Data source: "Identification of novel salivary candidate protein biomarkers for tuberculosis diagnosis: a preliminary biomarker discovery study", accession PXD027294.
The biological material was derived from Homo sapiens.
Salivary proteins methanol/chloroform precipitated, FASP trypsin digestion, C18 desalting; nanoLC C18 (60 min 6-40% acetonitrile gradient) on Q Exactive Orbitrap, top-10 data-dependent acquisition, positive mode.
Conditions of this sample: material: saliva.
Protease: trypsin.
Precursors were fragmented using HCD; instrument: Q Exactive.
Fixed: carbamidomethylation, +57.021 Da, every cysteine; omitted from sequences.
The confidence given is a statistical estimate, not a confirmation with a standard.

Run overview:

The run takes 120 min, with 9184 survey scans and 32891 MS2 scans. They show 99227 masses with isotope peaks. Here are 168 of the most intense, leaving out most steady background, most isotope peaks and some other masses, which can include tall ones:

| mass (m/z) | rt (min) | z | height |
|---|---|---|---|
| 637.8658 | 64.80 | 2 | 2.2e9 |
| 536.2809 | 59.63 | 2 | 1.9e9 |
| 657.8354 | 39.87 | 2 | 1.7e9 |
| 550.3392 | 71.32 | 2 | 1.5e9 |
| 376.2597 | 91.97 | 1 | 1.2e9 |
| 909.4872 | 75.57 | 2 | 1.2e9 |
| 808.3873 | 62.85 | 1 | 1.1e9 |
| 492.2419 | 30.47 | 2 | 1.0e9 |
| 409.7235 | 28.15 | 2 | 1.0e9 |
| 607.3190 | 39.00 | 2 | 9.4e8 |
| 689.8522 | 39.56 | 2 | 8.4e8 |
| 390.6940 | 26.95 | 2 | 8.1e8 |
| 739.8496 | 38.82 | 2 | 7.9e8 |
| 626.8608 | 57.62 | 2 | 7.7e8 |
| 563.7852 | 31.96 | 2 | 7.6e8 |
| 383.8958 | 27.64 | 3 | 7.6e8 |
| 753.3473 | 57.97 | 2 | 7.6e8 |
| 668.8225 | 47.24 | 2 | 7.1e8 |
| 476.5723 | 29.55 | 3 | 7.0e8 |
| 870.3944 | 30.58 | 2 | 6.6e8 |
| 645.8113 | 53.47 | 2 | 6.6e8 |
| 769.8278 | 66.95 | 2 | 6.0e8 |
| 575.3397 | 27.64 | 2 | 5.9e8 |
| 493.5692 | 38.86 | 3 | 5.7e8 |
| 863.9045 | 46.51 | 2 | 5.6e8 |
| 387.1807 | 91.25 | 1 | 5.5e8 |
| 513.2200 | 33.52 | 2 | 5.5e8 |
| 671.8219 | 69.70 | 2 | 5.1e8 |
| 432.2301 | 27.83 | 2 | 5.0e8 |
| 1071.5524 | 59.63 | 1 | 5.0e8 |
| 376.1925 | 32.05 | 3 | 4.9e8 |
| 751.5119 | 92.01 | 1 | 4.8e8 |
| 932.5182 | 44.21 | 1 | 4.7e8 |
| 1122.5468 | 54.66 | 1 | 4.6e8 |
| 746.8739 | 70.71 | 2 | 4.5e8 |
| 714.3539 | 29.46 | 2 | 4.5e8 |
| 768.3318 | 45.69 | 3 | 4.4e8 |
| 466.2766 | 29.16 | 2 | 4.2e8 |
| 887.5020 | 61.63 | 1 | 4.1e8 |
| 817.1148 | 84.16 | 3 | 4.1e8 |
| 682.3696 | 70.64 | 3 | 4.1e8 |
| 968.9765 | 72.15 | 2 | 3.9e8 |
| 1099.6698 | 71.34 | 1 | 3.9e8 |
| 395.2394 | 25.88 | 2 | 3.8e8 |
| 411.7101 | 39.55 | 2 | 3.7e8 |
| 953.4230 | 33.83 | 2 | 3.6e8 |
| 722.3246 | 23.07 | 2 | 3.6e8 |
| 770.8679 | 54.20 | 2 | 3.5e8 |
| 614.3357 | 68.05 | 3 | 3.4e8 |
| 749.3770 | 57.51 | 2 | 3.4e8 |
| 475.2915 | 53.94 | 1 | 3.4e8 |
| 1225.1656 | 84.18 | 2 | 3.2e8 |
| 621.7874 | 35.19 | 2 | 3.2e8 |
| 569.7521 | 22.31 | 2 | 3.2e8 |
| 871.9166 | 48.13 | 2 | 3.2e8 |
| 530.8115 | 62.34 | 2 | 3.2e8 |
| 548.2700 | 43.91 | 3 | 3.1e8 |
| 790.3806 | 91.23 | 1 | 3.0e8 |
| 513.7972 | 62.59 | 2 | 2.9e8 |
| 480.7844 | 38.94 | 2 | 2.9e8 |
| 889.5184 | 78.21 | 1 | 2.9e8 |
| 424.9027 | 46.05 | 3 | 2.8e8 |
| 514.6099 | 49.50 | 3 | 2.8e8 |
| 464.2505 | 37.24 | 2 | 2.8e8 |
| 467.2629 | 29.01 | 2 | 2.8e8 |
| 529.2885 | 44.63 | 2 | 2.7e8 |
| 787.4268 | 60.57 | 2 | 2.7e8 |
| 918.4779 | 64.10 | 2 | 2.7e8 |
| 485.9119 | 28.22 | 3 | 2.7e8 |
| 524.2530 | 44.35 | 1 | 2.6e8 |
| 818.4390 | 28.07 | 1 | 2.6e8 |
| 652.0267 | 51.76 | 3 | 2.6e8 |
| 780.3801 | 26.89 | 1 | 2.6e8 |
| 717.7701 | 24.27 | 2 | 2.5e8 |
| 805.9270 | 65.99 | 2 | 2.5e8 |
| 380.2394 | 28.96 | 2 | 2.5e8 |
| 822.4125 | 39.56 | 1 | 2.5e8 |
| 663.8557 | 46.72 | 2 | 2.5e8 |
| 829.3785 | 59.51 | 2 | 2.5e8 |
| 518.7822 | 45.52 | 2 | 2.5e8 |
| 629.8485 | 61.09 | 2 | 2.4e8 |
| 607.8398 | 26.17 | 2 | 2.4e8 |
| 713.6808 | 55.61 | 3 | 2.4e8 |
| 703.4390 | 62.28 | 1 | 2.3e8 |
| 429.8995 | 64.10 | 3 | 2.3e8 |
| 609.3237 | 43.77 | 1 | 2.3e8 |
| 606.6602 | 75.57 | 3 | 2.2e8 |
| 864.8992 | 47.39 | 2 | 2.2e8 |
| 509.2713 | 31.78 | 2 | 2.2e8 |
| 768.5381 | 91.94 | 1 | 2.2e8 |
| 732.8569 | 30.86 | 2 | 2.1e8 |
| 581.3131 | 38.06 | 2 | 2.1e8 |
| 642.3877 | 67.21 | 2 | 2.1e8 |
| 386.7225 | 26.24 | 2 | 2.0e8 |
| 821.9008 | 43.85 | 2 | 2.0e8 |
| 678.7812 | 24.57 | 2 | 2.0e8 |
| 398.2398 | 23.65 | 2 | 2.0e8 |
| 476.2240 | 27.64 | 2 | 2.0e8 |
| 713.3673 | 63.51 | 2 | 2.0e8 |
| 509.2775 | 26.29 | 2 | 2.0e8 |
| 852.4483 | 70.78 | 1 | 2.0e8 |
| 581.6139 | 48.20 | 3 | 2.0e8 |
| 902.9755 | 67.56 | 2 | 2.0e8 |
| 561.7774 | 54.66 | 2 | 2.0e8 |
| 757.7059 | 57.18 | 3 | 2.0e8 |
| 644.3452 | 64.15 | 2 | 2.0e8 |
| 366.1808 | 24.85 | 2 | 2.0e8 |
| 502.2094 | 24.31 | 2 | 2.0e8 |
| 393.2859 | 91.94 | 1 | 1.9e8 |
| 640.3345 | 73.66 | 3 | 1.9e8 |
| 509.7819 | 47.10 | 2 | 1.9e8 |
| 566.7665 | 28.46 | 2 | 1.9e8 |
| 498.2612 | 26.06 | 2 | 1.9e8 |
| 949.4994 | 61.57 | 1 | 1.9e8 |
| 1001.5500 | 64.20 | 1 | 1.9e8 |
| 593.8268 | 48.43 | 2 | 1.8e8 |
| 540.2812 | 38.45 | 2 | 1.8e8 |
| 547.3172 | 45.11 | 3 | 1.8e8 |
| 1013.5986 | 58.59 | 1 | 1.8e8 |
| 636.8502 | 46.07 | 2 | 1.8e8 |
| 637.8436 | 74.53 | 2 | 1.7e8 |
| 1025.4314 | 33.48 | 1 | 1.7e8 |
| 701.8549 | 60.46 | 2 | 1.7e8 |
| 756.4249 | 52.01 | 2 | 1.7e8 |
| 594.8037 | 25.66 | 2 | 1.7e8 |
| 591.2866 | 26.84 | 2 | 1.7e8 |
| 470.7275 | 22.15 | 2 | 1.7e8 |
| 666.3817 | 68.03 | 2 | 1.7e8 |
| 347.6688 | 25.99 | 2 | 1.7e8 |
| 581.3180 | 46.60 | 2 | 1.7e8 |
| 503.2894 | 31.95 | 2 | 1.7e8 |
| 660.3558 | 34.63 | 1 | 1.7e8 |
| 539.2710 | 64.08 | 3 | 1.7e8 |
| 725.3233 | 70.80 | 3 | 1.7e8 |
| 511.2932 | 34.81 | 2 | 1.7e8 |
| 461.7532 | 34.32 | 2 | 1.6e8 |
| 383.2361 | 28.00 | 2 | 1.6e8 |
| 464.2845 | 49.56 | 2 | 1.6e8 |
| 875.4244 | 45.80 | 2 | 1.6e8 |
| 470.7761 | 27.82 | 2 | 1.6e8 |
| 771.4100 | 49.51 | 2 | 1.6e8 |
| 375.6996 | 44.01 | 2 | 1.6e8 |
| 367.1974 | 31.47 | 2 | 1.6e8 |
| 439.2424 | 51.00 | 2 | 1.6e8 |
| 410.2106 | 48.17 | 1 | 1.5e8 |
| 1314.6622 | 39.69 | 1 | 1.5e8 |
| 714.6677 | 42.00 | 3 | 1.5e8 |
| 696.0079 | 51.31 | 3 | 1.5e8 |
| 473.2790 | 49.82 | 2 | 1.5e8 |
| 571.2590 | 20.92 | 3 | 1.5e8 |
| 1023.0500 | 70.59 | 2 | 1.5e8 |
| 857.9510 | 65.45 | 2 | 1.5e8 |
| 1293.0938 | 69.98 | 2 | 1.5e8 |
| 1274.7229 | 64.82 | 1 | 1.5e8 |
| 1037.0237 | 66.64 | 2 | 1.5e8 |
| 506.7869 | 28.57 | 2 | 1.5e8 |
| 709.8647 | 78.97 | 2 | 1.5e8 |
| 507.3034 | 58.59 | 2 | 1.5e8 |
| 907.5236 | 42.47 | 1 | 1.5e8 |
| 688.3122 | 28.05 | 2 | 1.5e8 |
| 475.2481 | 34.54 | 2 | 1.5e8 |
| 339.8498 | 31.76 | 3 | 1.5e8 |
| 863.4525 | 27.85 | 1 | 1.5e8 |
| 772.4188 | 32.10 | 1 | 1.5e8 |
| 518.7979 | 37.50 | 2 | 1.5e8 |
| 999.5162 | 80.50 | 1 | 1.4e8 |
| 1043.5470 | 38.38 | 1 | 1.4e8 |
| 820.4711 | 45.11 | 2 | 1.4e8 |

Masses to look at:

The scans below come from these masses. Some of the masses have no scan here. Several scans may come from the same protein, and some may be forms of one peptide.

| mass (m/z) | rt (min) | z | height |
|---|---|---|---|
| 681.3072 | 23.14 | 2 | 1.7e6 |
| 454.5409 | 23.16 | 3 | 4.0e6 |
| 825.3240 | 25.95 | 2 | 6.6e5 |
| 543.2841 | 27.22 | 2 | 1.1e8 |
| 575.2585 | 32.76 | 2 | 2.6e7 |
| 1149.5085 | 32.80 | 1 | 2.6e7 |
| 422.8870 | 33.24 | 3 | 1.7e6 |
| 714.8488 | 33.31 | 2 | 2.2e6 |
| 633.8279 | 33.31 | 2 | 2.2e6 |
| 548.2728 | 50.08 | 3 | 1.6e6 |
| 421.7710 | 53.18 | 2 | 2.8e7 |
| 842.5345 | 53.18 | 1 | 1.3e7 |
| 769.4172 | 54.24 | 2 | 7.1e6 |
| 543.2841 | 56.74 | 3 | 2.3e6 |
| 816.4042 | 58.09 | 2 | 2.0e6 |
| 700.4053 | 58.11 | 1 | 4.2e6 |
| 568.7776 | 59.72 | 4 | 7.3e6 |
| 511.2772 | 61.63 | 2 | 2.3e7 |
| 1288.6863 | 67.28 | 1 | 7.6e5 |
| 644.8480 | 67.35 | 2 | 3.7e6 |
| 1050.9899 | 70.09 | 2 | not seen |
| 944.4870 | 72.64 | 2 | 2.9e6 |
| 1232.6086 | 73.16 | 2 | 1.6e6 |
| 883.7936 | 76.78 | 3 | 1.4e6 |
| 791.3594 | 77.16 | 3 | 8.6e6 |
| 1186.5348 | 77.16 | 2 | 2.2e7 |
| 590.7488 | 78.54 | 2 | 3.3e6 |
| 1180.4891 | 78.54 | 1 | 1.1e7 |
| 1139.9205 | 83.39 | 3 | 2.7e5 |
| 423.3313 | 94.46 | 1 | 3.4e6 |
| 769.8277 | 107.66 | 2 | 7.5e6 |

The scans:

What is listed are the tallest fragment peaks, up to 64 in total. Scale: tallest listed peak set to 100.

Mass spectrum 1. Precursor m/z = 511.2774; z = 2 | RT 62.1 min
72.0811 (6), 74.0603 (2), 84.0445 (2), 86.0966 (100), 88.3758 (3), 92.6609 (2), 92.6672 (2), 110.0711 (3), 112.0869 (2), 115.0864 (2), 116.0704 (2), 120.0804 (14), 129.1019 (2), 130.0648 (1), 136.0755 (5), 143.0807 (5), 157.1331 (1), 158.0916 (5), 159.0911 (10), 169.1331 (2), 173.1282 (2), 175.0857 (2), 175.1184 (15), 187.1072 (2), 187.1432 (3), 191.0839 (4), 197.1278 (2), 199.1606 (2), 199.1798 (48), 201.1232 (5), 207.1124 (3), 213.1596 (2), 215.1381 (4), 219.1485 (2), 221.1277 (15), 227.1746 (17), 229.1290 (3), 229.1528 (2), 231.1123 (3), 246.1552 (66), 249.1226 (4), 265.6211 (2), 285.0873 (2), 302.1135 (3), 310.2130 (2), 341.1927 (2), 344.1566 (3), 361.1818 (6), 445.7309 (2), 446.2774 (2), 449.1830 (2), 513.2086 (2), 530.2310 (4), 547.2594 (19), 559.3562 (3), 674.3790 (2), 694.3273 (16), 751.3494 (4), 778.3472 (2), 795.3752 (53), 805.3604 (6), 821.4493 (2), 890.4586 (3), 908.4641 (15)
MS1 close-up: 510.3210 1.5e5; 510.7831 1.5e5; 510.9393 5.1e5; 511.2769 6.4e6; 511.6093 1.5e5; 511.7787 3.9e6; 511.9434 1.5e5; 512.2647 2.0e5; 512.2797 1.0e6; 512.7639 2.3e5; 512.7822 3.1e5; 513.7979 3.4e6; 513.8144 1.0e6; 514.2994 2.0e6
Peak identities:
175.1184: y1
246.1552: y2
361.1818: y3
547.2594: y4
694.3273: y5
795.3752: y6
908.4641: y7
227.1746: b2
158.0916: y1-NH3
229.1290: y2-NH3
344.1566: y3-NH3
530.2310: y4-NH3
265.6211: y4-NH3++
778.3472: y6-NH3
445.7309: y7-H2O++
310.2130: b3-H2O
199.1798: a2
187.1432: internal-LT-CO
197.1278: internal-LT-H2O
215.1381: internal-LT
221.1277: internal-TF-CO
231.1123: internal-TF-H2O
249.1226: internal-TF
302.1135: internal-WD
449.1830: internal-FWD
74.0603: immonium T
86.0966: immonium L/I
112.0869: immonium R-NH3
120.0804: immonium F
159.0911: immonium W
Ranked matches:
1) ILTFWDAR (99%)
Source protein: Alpha-amylase 1A (AMY1A, P0DUB6) (or a close relative)

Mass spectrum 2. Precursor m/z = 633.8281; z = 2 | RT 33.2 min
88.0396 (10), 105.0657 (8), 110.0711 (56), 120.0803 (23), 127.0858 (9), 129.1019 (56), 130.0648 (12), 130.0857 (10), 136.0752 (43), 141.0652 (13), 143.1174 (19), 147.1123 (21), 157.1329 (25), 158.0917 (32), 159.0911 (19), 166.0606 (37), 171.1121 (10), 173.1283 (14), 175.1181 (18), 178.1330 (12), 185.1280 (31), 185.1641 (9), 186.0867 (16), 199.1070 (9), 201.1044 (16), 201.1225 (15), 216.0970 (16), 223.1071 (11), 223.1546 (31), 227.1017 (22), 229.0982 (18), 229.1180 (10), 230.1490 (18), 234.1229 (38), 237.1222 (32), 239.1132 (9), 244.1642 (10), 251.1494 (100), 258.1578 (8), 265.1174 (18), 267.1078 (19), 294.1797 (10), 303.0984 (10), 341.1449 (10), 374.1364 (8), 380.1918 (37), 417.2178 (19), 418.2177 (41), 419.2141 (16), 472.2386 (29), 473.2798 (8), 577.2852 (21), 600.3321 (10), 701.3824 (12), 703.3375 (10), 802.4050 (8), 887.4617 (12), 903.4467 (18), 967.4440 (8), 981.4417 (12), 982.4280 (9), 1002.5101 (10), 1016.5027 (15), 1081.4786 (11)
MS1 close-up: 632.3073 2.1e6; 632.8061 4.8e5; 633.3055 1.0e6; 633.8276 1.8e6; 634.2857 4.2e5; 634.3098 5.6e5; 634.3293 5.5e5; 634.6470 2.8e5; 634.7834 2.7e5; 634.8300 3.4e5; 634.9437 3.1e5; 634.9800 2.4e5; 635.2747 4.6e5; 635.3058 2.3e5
Peak identities:
472.2386: y4
600.3321: y5
701.3824: y6
887.4617: y7
1016.5027: y8
577.2852: y9++
251.1494: b2
380.1918: b3
229.1180: y2-NH3
223.1546: a2
341.1449: internal-PEN
110.0711: immonium H
159.0911: immonium W
Ranked matches:
1) LHEWTKPENL (99%)
Source protein: Leukocyte elastase inhibitor (SERPINB1, P30740)

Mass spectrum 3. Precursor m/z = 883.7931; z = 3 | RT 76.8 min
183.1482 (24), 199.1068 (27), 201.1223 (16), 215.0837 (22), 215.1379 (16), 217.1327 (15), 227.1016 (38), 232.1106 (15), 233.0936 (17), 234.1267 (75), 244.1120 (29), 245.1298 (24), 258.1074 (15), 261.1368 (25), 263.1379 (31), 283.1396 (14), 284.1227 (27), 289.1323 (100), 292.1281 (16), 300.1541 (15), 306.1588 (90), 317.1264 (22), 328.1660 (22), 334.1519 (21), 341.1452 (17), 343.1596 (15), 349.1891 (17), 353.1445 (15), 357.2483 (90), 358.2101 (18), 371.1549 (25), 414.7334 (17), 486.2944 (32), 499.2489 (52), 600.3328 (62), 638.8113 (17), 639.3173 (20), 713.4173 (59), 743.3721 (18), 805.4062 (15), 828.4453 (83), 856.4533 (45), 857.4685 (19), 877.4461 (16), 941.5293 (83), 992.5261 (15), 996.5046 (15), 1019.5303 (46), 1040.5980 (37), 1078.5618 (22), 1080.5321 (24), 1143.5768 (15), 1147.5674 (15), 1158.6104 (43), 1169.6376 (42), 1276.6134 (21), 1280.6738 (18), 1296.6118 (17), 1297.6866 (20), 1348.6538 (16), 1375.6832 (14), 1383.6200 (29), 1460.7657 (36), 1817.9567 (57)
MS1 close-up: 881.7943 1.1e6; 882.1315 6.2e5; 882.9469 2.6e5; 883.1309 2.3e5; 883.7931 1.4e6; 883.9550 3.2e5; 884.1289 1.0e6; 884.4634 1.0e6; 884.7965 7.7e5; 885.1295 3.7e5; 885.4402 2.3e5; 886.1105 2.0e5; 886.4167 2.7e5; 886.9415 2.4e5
Peak identities:
357.2483: y3
486.2944: y4
600.3328: y6
713.4173: y7
828.4453: y8
941.5293: y9
1040.5980: y10
1169.6376: y11
1297.6866: y12
1460.7657: y13
1817.9567: y16
1158.6104: y21++
334.1519: b2
1280.6738: y12-NH3
306.1588: a2
199.1068: internal-PE-CO
217.1327: internal-FP-CO
227.1016: internal-PE
245.1298: internal-FP
258.1074: internal-QE
284.1227: internal-PEG
292.1281: internal-YQ
341.1452: internal-GGEP
343.1596: internal-DLGG
358.2101: internal-PFI
371.1549: internal-PEGS
499.2489: internal-PEGSK
Ranked matches:
1) WFPEGSKPFIYQEVIDLGGEPIK (99%)
Source protein: Alpha-amylase 1A (AMY1A, P0DUB6)

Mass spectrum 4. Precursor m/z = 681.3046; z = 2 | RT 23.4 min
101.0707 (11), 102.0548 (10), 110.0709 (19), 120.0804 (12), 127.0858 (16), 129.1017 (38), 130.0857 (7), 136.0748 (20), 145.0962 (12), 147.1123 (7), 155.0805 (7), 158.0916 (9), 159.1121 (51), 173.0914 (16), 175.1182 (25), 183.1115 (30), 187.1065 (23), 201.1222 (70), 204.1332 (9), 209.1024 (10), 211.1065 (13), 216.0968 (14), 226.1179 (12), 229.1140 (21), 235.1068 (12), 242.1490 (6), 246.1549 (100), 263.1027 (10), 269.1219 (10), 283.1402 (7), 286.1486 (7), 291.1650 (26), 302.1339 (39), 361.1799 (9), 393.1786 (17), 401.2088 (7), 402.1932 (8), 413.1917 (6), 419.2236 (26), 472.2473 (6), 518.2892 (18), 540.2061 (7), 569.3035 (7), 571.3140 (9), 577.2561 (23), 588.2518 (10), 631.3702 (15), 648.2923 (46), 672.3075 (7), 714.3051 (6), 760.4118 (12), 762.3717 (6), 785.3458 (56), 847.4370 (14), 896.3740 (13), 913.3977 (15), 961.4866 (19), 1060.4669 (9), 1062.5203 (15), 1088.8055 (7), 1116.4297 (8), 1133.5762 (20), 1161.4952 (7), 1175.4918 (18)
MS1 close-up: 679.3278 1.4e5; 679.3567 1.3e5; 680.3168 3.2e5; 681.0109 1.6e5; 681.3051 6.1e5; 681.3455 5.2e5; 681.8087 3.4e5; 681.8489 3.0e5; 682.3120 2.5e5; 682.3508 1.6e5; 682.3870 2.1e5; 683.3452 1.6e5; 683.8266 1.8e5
Peak identities:
175.1182: y1
246.1549: y2
361.1799: y3
648.2923: y6
913.3977: y8
1060.4669: y9
1175.4918: y10
588.2518: y10++
187.1065: b2
302.1339: b3
577.2561: b5
714.3051: b6
785.3458: b7
393.1786: b7++
1116.4297: b10
158.0916: y1-NH3
896.3740: y8-NH3
159.1121: a2
672.3075: precursor-H2O++
209.1024: internal-HA
235.1068: internal-DF-CO
263.1027: internal-DF
413.1917: internal-FQH
101.0707: immonium Q
102.0548: immonium E
110.0709: immonium H
120.0804: immonium F
Ranked matches:
1) SVDFQHASEDAR (99%)
Source protein: Leukocyte elastase inhibitor (SERPINB1, P30740)

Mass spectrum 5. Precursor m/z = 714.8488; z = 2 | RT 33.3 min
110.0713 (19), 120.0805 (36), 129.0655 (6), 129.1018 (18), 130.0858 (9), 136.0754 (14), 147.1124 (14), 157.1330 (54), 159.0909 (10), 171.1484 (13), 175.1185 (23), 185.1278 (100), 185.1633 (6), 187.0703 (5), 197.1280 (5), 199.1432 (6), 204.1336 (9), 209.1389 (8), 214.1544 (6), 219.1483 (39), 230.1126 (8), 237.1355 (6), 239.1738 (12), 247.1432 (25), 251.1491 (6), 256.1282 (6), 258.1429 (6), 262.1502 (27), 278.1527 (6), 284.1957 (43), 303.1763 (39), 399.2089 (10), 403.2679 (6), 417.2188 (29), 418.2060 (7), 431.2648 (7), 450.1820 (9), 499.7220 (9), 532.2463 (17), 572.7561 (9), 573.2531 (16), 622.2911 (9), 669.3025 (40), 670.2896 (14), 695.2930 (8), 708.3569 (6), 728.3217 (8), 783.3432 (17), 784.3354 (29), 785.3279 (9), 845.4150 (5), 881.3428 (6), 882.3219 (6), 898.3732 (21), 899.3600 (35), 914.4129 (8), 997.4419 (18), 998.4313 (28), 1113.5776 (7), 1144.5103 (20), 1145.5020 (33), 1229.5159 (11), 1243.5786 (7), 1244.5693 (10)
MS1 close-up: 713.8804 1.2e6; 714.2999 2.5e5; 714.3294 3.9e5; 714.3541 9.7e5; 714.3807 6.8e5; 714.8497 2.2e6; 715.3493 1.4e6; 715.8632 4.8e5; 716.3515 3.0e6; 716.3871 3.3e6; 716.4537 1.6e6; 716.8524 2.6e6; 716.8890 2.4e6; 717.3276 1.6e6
Peak identities:
175.1185: y1
303.1763: y2
417.2188: y3
532.2463: y4
669.3025: y5
784.3354: y6
899.3600: y7
450.1820: y7++
998.4313: y8
499.7220: y8++
1145.5020: y9
573.2531: y9++
1244.5693: y10
185.1278: b2
284.1957: b3
431.2648: b4
399.2089: y3-H2O
881.3428: y7-H2O
882.3219: y7-NH3
157.1330: a2
403.2679: a4
219.1483: internal-VF-CO
247.1432: internal-VF
110.0713: immonium H
120.0805: immonium F
Ranked matches:
1) ALVFVDN(deam)HDNQR (90%)
Source protein: Alpha-amylase 1A (AMY1A, P0DUB6) (or a close relative)

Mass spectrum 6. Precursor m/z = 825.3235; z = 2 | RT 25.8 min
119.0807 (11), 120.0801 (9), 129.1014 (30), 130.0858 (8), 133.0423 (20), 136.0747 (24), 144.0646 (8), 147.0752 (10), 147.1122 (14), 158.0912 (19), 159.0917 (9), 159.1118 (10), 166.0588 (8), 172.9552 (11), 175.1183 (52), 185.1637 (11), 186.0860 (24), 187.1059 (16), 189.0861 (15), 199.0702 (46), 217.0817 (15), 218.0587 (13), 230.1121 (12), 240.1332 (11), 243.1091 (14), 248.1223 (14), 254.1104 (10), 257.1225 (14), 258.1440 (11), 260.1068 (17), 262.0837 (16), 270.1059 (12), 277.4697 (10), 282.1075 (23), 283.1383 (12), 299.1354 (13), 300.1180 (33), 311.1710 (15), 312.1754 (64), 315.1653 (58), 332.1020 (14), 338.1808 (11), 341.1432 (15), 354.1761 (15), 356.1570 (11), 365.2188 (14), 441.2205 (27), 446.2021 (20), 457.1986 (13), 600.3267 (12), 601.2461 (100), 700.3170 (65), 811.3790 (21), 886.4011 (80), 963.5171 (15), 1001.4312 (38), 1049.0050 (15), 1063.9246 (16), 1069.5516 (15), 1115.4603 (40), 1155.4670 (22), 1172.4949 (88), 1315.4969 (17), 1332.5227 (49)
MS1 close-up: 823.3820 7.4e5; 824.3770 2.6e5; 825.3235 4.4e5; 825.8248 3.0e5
Peak identities:
175.1183: y1
312.1754: y2
441.2205: y3
601.2461: y4
700.3170: y5
886.4011: y6
1001.4312: y7
1115.4603: y8
1172.4949: y9
1332.5227: y10
217.0817: b2
158.0912: y1-NH3
1155.4670: y9-NH3
1315.4969: y10-NH3
199.0702: b2-H2O
300.1180: b3-H2O
189.0861: a2
218.0587: internal-CG
260.1068: internal-VC
262.0837: internal-TC
332.1020: internal-CGN
133.0423: immonium C(cam)
159.0917: immonium W
Ranked matches:
1) DTTCGNDWVCEHR (99%)
Source protein: Alpha-amylase 1A (AMY1A, P0DUB6) (or a close relative)

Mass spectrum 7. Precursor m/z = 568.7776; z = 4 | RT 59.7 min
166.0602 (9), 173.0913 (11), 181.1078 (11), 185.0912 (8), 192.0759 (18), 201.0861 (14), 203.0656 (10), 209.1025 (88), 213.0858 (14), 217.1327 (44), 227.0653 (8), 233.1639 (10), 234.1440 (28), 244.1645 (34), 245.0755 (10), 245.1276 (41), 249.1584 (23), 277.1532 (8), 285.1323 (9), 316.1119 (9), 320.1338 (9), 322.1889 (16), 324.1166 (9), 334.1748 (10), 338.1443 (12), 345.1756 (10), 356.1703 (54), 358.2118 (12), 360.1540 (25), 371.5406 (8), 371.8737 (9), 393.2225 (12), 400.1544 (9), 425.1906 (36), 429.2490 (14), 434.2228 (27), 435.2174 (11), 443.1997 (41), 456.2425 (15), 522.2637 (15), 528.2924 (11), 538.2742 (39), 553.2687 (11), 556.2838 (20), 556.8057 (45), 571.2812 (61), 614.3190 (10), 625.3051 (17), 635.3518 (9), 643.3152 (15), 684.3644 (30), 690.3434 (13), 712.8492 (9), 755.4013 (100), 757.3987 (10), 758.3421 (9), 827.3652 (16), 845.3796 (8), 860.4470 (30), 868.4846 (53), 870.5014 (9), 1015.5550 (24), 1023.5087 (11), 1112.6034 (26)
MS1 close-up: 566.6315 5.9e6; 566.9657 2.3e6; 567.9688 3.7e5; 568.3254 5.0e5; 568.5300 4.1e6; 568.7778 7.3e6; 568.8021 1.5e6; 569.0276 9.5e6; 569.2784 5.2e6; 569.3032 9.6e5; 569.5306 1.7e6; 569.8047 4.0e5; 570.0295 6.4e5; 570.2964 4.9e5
Peak identities:
234.1440: y2
434.2228: y4
571.2812: y5
684.3644: y6
755.4013: y7
868.4846: y8
1015.5550: y9
1112.6034: y10
556.8057: y10++
371.5406: y10+++
614.3190: y11++
209.1025: b2
356.1703: b3
443.1997: b4
556.2838: b5
643.3152: b6
758.3421: b7
845.3796: b8
345.1756: y3-H2O
173.0913: y3-H2O++
553.2687: y5-H2O
334.1748: y6-NH3++
425.1906: b4-H2O
538.2742: b5-H2O
625.3051: b6-H2O
827.3652: b8-H2O
181.1078: a2
528.2924: a5
185.0912: internal-DP-CO
201.0861: internal-AE
203.0656: internal-SN(deam)
213.0858: internal-DP
217.1327: internal-PF-CO
227.0653: internal-ED-H2O
245.0755: internal-ED
245.1276: internal-PF
285.1323: internal-HF
316.1119: internal-AED
320.1338: internal-HAE-H2O
338.1443: internal-HAE
358.2118: internal-PFI
360.1540: internal-DPF
393.2225: internal-AIHA
429.2490: internal-PFIA
371.8737: y10+++ isotope
Ranked matches:
1) AHFSISN(deam)SAEDPFIAIHAESK (98%)
Source protein: Alpha-amylase 1A (AMY1A, P0DUB6) (or a close relative)

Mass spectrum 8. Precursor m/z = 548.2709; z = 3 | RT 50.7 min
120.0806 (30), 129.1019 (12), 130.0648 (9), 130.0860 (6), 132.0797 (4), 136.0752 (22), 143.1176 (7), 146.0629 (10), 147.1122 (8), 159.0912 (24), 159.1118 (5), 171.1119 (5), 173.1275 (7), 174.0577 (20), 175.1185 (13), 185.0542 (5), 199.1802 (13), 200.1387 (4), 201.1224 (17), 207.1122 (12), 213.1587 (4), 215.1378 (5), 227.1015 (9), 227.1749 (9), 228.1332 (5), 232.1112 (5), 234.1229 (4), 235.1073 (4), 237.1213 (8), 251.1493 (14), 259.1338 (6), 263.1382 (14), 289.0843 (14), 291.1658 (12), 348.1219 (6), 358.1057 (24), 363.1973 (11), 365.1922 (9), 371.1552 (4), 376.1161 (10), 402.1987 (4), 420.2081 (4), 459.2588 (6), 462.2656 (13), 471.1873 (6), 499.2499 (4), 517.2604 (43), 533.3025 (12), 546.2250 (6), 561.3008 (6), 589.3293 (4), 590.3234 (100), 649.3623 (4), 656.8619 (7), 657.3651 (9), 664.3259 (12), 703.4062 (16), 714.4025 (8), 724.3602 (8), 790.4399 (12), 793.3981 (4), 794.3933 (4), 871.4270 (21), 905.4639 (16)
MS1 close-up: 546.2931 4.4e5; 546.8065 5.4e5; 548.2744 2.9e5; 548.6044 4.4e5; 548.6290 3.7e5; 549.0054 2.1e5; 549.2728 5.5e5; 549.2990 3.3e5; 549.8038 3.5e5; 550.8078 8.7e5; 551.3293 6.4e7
Peak identities:
147.1122: y1
291.1658: y3
420.2081: y4
517.2604: y5
259.1338: y5++
664.3259: y6
251.1493: b2
365.1922: b3
793.3981: b7
129.1019: y1-H2O
130.0860: y1-NH3
402.1987: y4-H2O
499.2499: y5-H2O
371.1552: internal-PEGS
120.0806: immonium F
159.0912: immonium W
Ranked matches:
1) LHNLNSNWFPEGSK (99%)
Source protein: Alpha-amylase 1A (AMY1A, P0DUB6)

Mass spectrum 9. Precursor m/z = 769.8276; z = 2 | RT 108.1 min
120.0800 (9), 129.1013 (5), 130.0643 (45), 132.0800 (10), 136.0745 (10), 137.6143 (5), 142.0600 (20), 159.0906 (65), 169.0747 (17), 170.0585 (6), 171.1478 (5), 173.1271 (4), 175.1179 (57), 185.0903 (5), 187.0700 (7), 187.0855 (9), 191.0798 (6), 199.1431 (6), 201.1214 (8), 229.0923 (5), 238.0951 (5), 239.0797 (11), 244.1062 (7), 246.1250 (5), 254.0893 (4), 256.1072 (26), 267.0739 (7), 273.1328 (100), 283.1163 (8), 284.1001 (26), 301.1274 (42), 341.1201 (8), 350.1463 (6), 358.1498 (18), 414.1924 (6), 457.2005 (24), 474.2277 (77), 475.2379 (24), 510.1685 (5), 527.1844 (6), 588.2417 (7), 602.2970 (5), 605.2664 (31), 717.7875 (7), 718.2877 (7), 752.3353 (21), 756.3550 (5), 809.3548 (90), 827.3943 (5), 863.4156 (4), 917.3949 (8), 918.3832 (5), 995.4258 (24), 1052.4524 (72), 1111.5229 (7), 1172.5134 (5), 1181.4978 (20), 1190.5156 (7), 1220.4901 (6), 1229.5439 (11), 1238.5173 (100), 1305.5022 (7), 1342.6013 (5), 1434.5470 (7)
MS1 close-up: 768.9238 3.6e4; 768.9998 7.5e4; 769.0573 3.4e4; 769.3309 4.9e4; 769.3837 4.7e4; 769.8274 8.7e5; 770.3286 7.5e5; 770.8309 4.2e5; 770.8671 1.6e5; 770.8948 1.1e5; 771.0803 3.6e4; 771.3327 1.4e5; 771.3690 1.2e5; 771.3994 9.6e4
Peak identities:
175.1179: y1
474.2277: y4
605.2664: y5
752.3353: y6
809.3548: y7
995.4258: y8
1052.4524: y9
1181.4978: y10
1238.5173: y11
301.1274: b2
358.1498: b3
457.2005: y4-NH3
588.2417: y5-NH3
283.1163: b2-H2O
284.1001: b2-NH3
341.1201: b3-NH3
527.1844: b5-NH3
273.1328: a2
185.0903: internal-PS
187.0700: internal-GE
244.1062: internal-WG
120.0800: immonium F
159.0906: immonium W
Ranked matches:
1) NWGEGWGFMPSDR (99%)
Source protein: Alpha-amylase 1A (AMY1A, P0DUB6) (or a close relative)

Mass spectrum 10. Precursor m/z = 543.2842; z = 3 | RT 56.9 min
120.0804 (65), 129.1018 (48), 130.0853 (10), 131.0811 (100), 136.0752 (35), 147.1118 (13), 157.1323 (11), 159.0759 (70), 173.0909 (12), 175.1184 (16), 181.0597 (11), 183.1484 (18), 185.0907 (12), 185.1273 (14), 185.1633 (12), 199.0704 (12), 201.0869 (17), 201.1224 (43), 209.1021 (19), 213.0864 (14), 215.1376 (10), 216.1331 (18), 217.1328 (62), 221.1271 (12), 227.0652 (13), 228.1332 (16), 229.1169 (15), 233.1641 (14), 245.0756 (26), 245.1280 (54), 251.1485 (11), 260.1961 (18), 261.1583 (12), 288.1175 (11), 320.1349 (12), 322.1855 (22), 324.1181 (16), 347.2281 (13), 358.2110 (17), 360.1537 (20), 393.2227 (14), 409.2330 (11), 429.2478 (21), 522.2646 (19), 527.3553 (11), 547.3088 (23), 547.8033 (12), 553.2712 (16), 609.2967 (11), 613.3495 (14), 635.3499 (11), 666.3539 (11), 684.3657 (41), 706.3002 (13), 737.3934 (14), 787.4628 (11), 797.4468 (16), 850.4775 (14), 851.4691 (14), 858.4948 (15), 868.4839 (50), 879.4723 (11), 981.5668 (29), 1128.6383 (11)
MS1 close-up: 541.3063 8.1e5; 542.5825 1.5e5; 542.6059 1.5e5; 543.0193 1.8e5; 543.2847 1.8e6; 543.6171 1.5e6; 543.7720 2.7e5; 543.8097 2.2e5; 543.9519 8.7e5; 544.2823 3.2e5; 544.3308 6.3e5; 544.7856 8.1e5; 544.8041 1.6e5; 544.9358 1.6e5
Peak identities:
260.1961: y2
347.2281: y3
547.3088: y5
684.3657: y6
797.4468: y7
868.4839: y8
981.5668: y9
1128.6383: y10
613.3495: y11++
159.0759: b2
288.1175: b3
666.3539: y6-H2O
850.4775: y8-H2O
131.0811: a2
322.1855: internal-AIH
358.2110: internal-PFI
360.1537: internal-DPF
393.2227: internal-AIHA
429.2478: internal-PFIA
120.0804: immonium F
Ranked matches:
1) SAEDPFIAIHAESKL (99%)
Source protein: Alpha-amylase 1A (AMY1A, P0DUB6) (or a close relative)

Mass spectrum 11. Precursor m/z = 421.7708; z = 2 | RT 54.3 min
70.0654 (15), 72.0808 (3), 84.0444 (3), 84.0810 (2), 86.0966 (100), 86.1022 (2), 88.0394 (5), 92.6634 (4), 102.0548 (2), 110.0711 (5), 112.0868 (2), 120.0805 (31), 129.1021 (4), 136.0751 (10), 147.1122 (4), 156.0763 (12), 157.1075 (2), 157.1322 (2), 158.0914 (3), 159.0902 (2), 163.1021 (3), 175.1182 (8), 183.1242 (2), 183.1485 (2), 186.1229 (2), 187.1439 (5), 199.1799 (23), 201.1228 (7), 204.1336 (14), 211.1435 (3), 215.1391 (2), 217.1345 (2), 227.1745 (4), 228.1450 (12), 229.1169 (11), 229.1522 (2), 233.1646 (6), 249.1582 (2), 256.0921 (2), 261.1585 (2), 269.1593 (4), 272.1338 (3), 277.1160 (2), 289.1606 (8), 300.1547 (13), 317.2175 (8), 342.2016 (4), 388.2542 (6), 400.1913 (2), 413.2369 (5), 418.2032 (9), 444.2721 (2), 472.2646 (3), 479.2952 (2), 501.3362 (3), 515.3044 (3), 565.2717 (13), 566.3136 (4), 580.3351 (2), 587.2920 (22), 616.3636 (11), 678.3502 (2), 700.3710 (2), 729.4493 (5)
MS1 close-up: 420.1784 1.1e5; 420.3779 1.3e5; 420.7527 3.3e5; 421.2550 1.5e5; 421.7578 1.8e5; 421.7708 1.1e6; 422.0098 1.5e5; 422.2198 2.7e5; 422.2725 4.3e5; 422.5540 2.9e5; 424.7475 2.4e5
Peak identities:
147.1122: y1
204.1336: y2
317.2175: y3
388.2542: y4
501.3362: y5
616.3636: y6
729.4493: y7
227.1745: b2
342.2016: b3
129.1021: y1-H2O
186.1229: y2-H2O
199.1799: a2
300.1547: internal-DLA
413.2369: internal-LDLA
84.0810: immonium K-NH3
86.0966: immonium L/I
88.0394: immonium D
Ranked matches:
1) LLDLALGK (99%)
Source protein: Alpha-amylase 1A (AMY1A, P0DUB6)

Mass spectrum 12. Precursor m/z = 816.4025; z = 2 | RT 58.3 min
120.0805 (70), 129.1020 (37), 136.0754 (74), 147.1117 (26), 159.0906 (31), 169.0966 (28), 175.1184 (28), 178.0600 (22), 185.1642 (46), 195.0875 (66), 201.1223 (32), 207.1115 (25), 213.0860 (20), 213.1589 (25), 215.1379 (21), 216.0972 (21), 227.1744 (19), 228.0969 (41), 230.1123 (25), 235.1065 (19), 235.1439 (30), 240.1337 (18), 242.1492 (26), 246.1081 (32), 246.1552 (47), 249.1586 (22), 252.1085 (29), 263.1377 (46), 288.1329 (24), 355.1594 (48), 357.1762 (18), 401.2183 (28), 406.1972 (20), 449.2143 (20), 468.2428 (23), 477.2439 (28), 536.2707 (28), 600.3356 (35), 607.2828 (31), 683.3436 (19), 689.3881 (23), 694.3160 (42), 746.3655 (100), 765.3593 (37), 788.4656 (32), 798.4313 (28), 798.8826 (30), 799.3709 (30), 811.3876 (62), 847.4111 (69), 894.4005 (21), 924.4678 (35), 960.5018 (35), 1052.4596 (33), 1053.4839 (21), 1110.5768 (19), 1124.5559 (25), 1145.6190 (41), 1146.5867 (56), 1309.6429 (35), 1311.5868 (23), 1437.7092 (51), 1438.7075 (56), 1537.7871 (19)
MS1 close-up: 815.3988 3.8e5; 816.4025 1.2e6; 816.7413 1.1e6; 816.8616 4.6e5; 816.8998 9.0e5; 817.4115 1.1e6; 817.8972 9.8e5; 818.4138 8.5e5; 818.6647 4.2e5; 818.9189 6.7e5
Peak identities:
175.1184: y1
246.1552: y2
1309.6429: y12
1437.7092: y14
195.0875: b2
252.1085: b3
216.0972: internal-GAS
120.0805: immonium F
159.0906: immonium W
1438.7075: y14 isotope
Ranked matches:
1) GHGAGGASILTFW(ox)DAR (70%)
Source protein: Alpha-amylase 1A (AMY1A, P0DUB6) (or a close relative), if the peptide is right

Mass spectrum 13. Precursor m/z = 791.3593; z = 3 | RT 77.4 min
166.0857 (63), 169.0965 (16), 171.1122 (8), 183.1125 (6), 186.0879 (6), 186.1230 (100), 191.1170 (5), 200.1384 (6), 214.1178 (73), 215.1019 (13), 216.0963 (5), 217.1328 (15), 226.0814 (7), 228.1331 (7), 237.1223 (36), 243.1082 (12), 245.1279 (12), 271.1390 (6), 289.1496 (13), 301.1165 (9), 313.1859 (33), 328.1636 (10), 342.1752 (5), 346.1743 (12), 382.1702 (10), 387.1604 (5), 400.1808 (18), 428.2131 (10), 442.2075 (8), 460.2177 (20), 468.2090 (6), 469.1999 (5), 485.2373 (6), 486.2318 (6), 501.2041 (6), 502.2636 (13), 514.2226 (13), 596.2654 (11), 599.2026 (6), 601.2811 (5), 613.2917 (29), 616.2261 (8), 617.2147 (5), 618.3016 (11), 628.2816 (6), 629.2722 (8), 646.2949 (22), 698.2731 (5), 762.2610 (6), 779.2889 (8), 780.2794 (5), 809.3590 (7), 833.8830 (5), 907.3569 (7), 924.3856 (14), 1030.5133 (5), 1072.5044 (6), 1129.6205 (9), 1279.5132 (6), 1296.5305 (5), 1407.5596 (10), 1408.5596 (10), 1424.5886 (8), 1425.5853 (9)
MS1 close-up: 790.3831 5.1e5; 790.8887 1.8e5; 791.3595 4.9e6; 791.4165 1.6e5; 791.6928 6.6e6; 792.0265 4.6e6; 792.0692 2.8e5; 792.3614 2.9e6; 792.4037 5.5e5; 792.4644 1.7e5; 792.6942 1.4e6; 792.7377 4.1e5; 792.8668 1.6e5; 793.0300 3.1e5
Peak identities:
166.0857: y1
237.1223: y2
214.1178: b2
313.1859: b3
428.2131: b4
485.2373: b5
613.2917: b6
1072.5044: b10
468.2090: b5-NH3
596.2654: b6-NH3
186.1230: a2
171.1122: internal-VA
186.0879: internal-GQ
200.1384: internal-QV-CO
215.1019: internal-VD
216.0963: internal-TN
217.1328: internal-PF-CO
228.1331: internal-QV
243.1082: internal-NQ
245.1279: internal-PF
328.1636: internal-PFT-H2O
342.1752: internal-NQV
346.1743: internal-PFT
387.1604: internal-GSNQ
400.1808: internal-VDGQ
460.2177: internal-PFTN
646.2949: internal-PFTNW
809.3590: internal-PFTNWY
Ranked matches:
1) NVVDGQPFTNWYDNGSNQVAF (90%)
Source protein: Alpha-amylase 1A (AMY1A, P0DUB6) (or a close relative)

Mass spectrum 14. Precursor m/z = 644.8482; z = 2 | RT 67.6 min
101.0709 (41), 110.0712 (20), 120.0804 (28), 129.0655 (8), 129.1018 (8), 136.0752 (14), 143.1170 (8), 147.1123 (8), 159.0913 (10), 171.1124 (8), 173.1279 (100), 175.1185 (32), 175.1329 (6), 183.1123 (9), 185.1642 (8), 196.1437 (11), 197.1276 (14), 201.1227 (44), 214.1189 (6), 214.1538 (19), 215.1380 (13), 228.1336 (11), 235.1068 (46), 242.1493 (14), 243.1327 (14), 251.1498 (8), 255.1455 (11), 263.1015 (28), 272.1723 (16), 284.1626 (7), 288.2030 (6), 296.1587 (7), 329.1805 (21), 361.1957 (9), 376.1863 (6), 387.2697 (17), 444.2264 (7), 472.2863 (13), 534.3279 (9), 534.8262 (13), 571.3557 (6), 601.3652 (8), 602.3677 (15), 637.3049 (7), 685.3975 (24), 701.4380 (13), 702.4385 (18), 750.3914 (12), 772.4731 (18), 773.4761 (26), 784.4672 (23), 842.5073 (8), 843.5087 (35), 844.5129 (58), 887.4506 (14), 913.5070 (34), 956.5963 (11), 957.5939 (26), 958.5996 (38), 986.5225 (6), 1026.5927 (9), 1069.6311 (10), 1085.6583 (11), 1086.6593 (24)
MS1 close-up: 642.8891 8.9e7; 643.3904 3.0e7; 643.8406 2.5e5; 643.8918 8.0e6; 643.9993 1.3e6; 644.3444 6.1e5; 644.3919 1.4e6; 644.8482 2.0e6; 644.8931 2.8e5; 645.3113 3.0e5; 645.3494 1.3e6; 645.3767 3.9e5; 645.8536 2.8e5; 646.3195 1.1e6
Peak identities:
175.1185: y1
272.1723: y2
472.2863: y4
571.3557: y5
685.3975: y6
784.4672: y7
913.5070: y8
1026.5927: y9
263.1015: b2
376.1863: b3
255.1455: y2-NH3
235.1068: a2
120.0804: immonium F
Ranked matches:
1) DFIEVNVSLPR (99%)
Source protein: Leukocyte elastase inhibitor (SERPINB1, P30740)

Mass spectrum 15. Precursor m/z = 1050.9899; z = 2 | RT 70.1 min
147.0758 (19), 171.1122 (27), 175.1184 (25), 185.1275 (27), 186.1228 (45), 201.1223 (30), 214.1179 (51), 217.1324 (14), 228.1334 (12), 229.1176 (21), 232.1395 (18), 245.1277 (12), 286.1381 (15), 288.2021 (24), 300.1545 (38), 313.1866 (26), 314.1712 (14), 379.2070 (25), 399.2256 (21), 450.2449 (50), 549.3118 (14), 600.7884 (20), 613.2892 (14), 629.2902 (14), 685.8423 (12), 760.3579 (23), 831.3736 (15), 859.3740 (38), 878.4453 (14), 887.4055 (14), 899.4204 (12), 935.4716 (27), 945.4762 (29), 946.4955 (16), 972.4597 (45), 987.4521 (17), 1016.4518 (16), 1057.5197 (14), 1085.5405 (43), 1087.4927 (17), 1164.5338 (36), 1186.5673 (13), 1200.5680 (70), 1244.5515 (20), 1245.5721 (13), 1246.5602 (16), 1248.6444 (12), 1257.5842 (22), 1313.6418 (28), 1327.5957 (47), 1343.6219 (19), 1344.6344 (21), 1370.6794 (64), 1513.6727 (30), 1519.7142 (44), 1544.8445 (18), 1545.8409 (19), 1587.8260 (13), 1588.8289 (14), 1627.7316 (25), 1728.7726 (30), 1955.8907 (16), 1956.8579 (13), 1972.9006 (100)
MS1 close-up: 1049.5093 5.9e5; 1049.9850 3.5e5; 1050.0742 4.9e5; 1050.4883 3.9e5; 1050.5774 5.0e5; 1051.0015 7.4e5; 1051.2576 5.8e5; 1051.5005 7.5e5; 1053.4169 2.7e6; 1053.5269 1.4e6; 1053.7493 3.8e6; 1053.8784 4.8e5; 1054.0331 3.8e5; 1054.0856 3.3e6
Peak identities:
175.1184: y1
232.1395: y2
379.2070: y3
450.2449: y4
549.3118: y5
878.4453: y8
935.4716: y9
1164.5338: y11
1327.5957: y12
1513.6727: y13
1627.7316: y14
1728.7726: y15
1972.9006: y17
Ranked matches:
1) QPFTNWYDNGSNQVAFGR (90%)
Source protein: Alpha-amylase 1A (AMY1A, P0DUB6) (or a close relative)

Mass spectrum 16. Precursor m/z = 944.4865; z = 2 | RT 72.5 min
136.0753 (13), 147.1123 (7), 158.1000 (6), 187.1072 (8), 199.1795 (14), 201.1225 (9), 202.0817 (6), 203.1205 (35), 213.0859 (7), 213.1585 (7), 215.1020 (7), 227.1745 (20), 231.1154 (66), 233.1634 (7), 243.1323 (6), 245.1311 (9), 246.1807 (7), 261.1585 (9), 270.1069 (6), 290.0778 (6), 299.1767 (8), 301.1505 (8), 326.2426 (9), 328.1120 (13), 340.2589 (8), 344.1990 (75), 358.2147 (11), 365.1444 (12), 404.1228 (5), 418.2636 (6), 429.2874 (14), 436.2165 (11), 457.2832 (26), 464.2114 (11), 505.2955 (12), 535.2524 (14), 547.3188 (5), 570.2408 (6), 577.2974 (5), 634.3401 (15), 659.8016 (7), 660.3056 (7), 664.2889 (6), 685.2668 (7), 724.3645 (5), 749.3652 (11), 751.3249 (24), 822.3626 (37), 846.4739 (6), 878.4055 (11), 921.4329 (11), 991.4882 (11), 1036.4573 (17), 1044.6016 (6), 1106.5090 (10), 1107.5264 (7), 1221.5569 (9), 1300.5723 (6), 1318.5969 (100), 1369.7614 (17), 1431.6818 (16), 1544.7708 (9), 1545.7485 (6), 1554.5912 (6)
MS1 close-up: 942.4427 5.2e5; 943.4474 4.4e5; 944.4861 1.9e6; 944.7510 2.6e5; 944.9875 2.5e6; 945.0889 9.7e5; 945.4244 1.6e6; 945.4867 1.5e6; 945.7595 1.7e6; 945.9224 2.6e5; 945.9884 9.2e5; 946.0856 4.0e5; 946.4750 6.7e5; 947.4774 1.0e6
Peak identities:
147.1123: y1
418.2636: y4
505.2955: y5
634.3401: y6
749.3652: y7
878.4055: y8
991.4882: y9
1106.5090: y10
1318.5969: y12
659.8016: y12++
1431.6818: y13
1544.7708: y14
231.1154: b2
344.1990: b3
457.2832: b4
203.1205: a2
429.2874: a4
199.1795: internal-IL-CO
213.0859: internal-PD
213.1585: internal-VI
227.1745: internal-IL
243.1323: internal-IE
326.2426: internal-VIL
328.1120: internal-PDD
340.2589: internal-ILL
570.2408: internal-PDDIE
685.2668: internal-PDDIED
660.3056: y12++ isotope
Ranked matches:
1) MVILLPDDIEDESTGLK (99%)
Source protein: Leukocyte elastase inhibitor (SERPINB1, P30740)

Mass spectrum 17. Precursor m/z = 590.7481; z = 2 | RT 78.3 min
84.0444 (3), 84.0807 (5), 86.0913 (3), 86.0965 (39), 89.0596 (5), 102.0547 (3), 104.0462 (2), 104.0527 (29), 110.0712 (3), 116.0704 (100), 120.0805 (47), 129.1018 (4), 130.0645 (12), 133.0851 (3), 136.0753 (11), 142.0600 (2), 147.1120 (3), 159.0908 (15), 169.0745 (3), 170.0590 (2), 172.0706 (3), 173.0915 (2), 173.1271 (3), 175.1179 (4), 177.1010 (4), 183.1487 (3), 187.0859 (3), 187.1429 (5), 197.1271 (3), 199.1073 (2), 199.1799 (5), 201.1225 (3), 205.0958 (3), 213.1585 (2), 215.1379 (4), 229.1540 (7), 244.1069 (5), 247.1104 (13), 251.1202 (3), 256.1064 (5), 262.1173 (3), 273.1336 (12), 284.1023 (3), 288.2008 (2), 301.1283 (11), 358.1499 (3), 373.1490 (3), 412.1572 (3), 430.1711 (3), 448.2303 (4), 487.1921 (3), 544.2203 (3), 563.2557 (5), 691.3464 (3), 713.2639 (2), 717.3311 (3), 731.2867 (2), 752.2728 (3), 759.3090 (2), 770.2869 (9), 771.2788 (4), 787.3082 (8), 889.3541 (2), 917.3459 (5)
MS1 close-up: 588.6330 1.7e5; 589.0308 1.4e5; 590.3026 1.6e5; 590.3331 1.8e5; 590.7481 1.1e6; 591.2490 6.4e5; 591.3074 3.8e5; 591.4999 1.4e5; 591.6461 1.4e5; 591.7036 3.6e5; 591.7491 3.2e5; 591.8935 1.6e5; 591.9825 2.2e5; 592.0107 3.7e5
Relative to scan 9, this peptide measures about 358.16 Da lighter. The peaks in common include that scan's b2 and b3. Moved by the same mass: that scan's y4 to 116.0704 (y1 here), y5 to 247.1104 (y2 here).
Peak identities:
116.0704: y1
247.1104: y2
301.1283: b2
358.1499: b3
487.1921: b4
787.3082: b7
284.1023: b2-NH3
713.2639: b6-NH3
770.2869: b7-NH3
273.1336: a2
177.1010: internal-GF-CO
205.0958: internal-GF
244.1069: internal-WG
373.1490: internal-WGE
430.1711: internal-WGEG
84.0444: immonium E-H2O
102.0547: immonium E
104.0527: immonium M
120.0805: immonium F
159.0908: immonium W
Ranked matches:
1) NWGEGWGFMP (99%)
Source protein: Alpha-amylase 1A (AMY1A, P0DUB6) (or a close relative)

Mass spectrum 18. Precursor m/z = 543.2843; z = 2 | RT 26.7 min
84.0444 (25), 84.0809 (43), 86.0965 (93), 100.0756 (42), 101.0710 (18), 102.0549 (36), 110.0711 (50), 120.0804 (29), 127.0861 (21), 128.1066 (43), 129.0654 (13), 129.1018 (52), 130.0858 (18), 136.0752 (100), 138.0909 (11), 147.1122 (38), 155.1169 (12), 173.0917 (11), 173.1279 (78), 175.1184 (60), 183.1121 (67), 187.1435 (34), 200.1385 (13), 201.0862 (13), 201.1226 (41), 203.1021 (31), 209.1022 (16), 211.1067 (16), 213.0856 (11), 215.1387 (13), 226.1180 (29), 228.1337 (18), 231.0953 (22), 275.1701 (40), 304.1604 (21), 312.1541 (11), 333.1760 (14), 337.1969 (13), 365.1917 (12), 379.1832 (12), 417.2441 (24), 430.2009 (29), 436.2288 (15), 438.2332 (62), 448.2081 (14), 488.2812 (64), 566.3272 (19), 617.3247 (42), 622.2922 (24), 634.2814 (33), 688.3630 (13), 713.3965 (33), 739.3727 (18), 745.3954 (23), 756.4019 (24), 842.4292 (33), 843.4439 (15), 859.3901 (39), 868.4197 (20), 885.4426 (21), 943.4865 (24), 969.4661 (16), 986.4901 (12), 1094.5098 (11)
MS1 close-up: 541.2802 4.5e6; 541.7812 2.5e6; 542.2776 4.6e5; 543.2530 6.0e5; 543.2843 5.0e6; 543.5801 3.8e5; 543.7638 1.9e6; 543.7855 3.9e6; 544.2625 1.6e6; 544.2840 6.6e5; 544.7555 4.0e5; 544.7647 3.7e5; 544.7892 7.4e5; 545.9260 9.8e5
Peak identities:
147.1122: y1
275.1701: y3
438.2332: y4
756.4019: y6
885.4426: y7
986.4901: y8
201.1226: b2
868.4197: b7
129.1018: y1-H2O
130.0858: y1-NH3
200.1385: y2-H2O
211.1067: y4-NH3++
739.3727: y6-NH3
969.4661: y8-NH3
183.1121: b2-H2O
312.1541: b3-H2O
173.1279: a2
84.0444: immonium E-H2O
84.0809: immonium K-NH3
102.0549: immonium E
120.0804: immonium F
136.0752: immonium Y
Ranked matches:
1) VTEFK(carb)YGAK (30%)
Source protein: Alpha-amylase 1A (AMY1A, P0DUB6) (or a close relative), if the peptide is right

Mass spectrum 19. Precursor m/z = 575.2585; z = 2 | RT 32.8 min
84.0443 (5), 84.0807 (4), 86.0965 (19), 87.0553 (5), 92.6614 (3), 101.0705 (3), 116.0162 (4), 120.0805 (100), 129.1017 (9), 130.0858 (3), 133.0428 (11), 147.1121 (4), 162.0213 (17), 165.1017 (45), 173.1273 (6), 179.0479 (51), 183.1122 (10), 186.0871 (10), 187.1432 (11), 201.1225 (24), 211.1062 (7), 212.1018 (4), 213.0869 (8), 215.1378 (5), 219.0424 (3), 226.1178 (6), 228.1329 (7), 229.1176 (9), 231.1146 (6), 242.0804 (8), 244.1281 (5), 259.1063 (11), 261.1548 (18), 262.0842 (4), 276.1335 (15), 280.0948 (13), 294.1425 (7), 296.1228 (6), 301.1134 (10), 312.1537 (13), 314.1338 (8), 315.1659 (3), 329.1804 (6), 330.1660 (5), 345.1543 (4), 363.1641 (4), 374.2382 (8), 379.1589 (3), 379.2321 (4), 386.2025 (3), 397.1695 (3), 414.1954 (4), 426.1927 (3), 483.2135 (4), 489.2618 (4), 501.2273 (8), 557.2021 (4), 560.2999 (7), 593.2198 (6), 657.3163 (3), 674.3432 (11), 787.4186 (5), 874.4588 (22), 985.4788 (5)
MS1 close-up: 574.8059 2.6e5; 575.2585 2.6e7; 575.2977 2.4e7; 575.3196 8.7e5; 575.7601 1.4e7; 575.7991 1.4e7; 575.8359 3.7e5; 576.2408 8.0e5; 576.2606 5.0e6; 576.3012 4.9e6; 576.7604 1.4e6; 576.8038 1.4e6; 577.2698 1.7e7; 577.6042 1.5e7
Peak identities:
179.0479: y1
280.0948: y2
593.2198: y5
229.1176: b2
330.1660: b3
262.0842: y2-H2O
211.1062: b2-H2O
312.1537: b3-H2O
201.1225: a2
296.1228: internal-PDT-H2O
314.1338: internal-PDT
329.1804: internal-TIN
84.0443: immonium E-H2O
86.0965: immonium L/I
87.0553: immonium N
133.0428: immonium C(cam)
Ranked matches:
1) EVTINPDTTC (99%)
Source protein: Alpha-amylase 1A (AMY1A, P0DUB6) (or a close relative)

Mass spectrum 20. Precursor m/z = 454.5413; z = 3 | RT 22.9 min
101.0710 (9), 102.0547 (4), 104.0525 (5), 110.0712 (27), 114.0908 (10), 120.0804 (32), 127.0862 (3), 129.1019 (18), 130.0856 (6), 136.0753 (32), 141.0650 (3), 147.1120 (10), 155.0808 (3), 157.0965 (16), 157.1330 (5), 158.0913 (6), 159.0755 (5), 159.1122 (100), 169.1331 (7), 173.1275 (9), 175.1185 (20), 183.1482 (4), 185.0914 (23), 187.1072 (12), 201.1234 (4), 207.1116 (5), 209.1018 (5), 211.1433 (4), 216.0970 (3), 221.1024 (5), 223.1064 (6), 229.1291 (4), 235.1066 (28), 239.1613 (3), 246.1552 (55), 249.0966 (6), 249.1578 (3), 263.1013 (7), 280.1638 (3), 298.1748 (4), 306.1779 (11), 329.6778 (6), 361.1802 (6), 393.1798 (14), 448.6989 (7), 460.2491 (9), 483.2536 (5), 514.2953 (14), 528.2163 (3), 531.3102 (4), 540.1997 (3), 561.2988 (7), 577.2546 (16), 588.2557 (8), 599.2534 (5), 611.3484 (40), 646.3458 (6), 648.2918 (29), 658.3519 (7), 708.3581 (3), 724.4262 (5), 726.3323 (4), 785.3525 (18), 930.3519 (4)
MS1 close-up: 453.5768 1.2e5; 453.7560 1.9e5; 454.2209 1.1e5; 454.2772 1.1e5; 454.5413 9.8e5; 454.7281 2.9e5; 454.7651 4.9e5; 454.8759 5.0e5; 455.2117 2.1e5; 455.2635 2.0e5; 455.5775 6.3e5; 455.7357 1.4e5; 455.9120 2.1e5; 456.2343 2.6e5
Same neutral mass as scan 4, in a different charge state. The peaks in common include that scan's b5, b7, b7++, y1, y2, y3, y6 and y10++.
Peak identities:
175.1185: y1
246.1552: y2
361.1802: y3
648.2918: y6
588.2557: y10++
187.1072: b2
577.2546: b5
785.3525: b7
393.1798: b7++
158.0913: y1-NH3
229.1291: y2-NH3
448.6989: y8-NH3++
159.1122: a2
141.0650: internal-AS-H2O
159.0755: internal-AS
209.1018: internal-HA
235.1066: internal-DF-CO
263.1013: internal-DF
528.2163: internal-DFQH
101.0710: immonium Q
102.0547: immonium E
110.0712: immonium H
120.0804: immonium F
Ranked matches:
1) SVDFQHASEDAR (99%)
Source protein: Leukocyte elastase inhibitor (SERPINB1, P30740)

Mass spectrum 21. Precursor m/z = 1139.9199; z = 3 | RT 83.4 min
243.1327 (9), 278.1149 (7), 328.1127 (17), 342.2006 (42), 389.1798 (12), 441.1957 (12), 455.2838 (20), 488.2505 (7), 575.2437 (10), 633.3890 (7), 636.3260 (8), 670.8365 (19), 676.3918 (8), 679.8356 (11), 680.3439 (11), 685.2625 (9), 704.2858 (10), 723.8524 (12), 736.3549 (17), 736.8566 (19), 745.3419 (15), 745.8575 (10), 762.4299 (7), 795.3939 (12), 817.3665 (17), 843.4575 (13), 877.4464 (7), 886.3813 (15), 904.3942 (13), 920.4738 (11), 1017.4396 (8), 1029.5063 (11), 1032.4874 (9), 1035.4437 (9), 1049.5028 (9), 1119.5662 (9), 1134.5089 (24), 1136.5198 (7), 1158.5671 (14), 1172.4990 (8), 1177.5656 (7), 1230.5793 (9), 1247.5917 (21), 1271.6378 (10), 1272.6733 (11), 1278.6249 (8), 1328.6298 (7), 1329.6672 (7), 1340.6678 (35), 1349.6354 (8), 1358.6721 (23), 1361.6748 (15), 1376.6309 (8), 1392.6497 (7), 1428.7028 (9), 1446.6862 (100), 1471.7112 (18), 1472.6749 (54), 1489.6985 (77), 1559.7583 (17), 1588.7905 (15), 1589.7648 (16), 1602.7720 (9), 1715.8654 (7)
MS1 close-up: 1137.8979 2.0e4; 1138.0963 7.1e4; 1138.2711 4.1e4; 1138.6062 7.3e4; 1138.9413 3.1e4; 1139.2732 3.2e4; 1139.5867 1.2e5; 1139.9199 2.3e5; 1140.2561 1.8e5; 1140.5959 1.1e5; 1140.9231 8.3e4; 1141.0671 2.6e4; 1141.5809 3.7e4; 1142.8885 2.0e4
Peak identities: nothing assigned
Ranked matches: unidentified

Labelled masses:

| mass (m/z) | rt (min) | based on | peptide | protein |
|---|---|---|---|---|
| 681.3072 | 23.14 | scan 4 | SVDFQHASEDAR | SERPINB1 |
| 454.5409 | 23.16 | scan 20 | SVDFQHASEDAR | SERPINB1 |
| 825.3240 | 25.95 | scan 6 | DTTCGNDWVCEHR | AMY1A (or a close relative) |
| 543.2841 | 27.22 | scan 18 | VTEFK(carb)YGAK (only a guess) | AMY1A (or a close relative), if the peptide is right |
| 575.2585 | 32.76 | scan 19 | EVTINPDTTC | AMY1A (or a close relative) |
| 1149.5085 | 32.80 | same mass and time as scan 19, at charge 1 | EVTINPDTTC | AMY1A (or a close relative) |
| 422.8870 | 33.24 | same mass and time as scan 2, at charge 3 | LHEWTKPENL | SERPINB1 |
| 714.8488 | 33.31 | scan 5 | ALVFVDN(deam)HDNQR | AMY1A (or a close relative) |
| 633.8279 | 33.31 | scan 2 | LHEWTKPENL | SERPINB1 |
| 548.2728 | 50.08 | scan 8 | LHNLNSNWFPEGSK | AMY1A |
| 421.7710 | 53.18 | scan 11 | LLDLALGK | AMY1A |
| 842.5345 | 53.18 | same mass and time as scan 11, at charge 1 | LLDLALGK | AMY1A |
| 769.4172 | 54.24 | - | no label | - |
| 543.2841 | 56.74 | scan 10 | SAEDPFIAIHAESKL | AMY1A (or a close relative) |
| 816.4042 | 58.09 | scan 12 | GHGAGGASILTFW(ox)DAR (uncertain) | AMY1A (or a close relative), if the peptide is right |
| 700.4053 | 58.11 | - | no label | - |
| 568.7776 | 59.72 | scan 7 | AHFSISN(deam)SAEDPFIAIHAESK | AMY1A (or a close relative) |
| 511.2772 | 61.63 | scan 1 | ILTFWDAR | AMY1A (or a close relative) |
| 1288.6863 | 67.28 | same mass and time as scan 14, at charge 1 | DFIEVNVSLPR | SERPINB1 |
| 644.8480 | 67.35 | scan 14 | DFIEVNVSLPR | SERPINB1 |
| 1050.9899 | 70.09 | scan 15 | QPFTNWYDNGSNQVAFGR | AMY1A (or a close relative) |
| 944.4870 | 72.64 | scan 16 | MVILLPDDIEDESTGLK | SERPINB1 |
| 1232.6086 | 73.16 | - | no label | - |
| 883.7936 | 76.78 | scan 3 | WFPEGSKPFIYQEVIDLGGEPIK | AMY1A |
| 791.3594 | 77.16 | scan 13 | NVVDGQPFTNWYDNGSNQVAF | AMY1A (or a close relative) |
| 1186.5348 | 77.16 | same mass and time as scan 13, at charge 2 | NVVDGQPFTNWYDNGSNQVAF | AMY1A (or a close relative) |
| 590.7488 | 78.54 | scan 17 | NWGEGWGFMP | AMY1A (or a close relative) |
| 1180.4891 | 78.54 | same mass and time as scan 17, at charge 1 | NWGEGWGFMP | AMY1A (or a close relative) |
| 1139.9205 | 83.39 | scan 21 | no label | - |
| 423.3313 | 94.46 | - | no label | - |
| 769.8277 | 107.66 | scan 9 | NWGEGWGFMPSDR | AMY1A (or a close relative) |

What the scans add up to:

- Scans 1, 3, 5, 6, 7, 8, 9, 10, 11, 13, 15, 17 and 19: 13 peptides of Alpha-amylase 1A (AMY1A, P0DUB6). These scans cover residues 180-187, 229-258, 294-318, 327-334, 384-402, 414-436 and 490-511 of its 511 residues. 10 of the peptides could also come from a close relative. Scans 12 and 18 may belong here too.
- Scans 2, 4, 14, 16 and 20: 4 peptides of Leukocyte elastase inhibitor (SERPINB1, P30740). These scans cover residues 118-129, 228-244 and 255-275 of its 379 residues.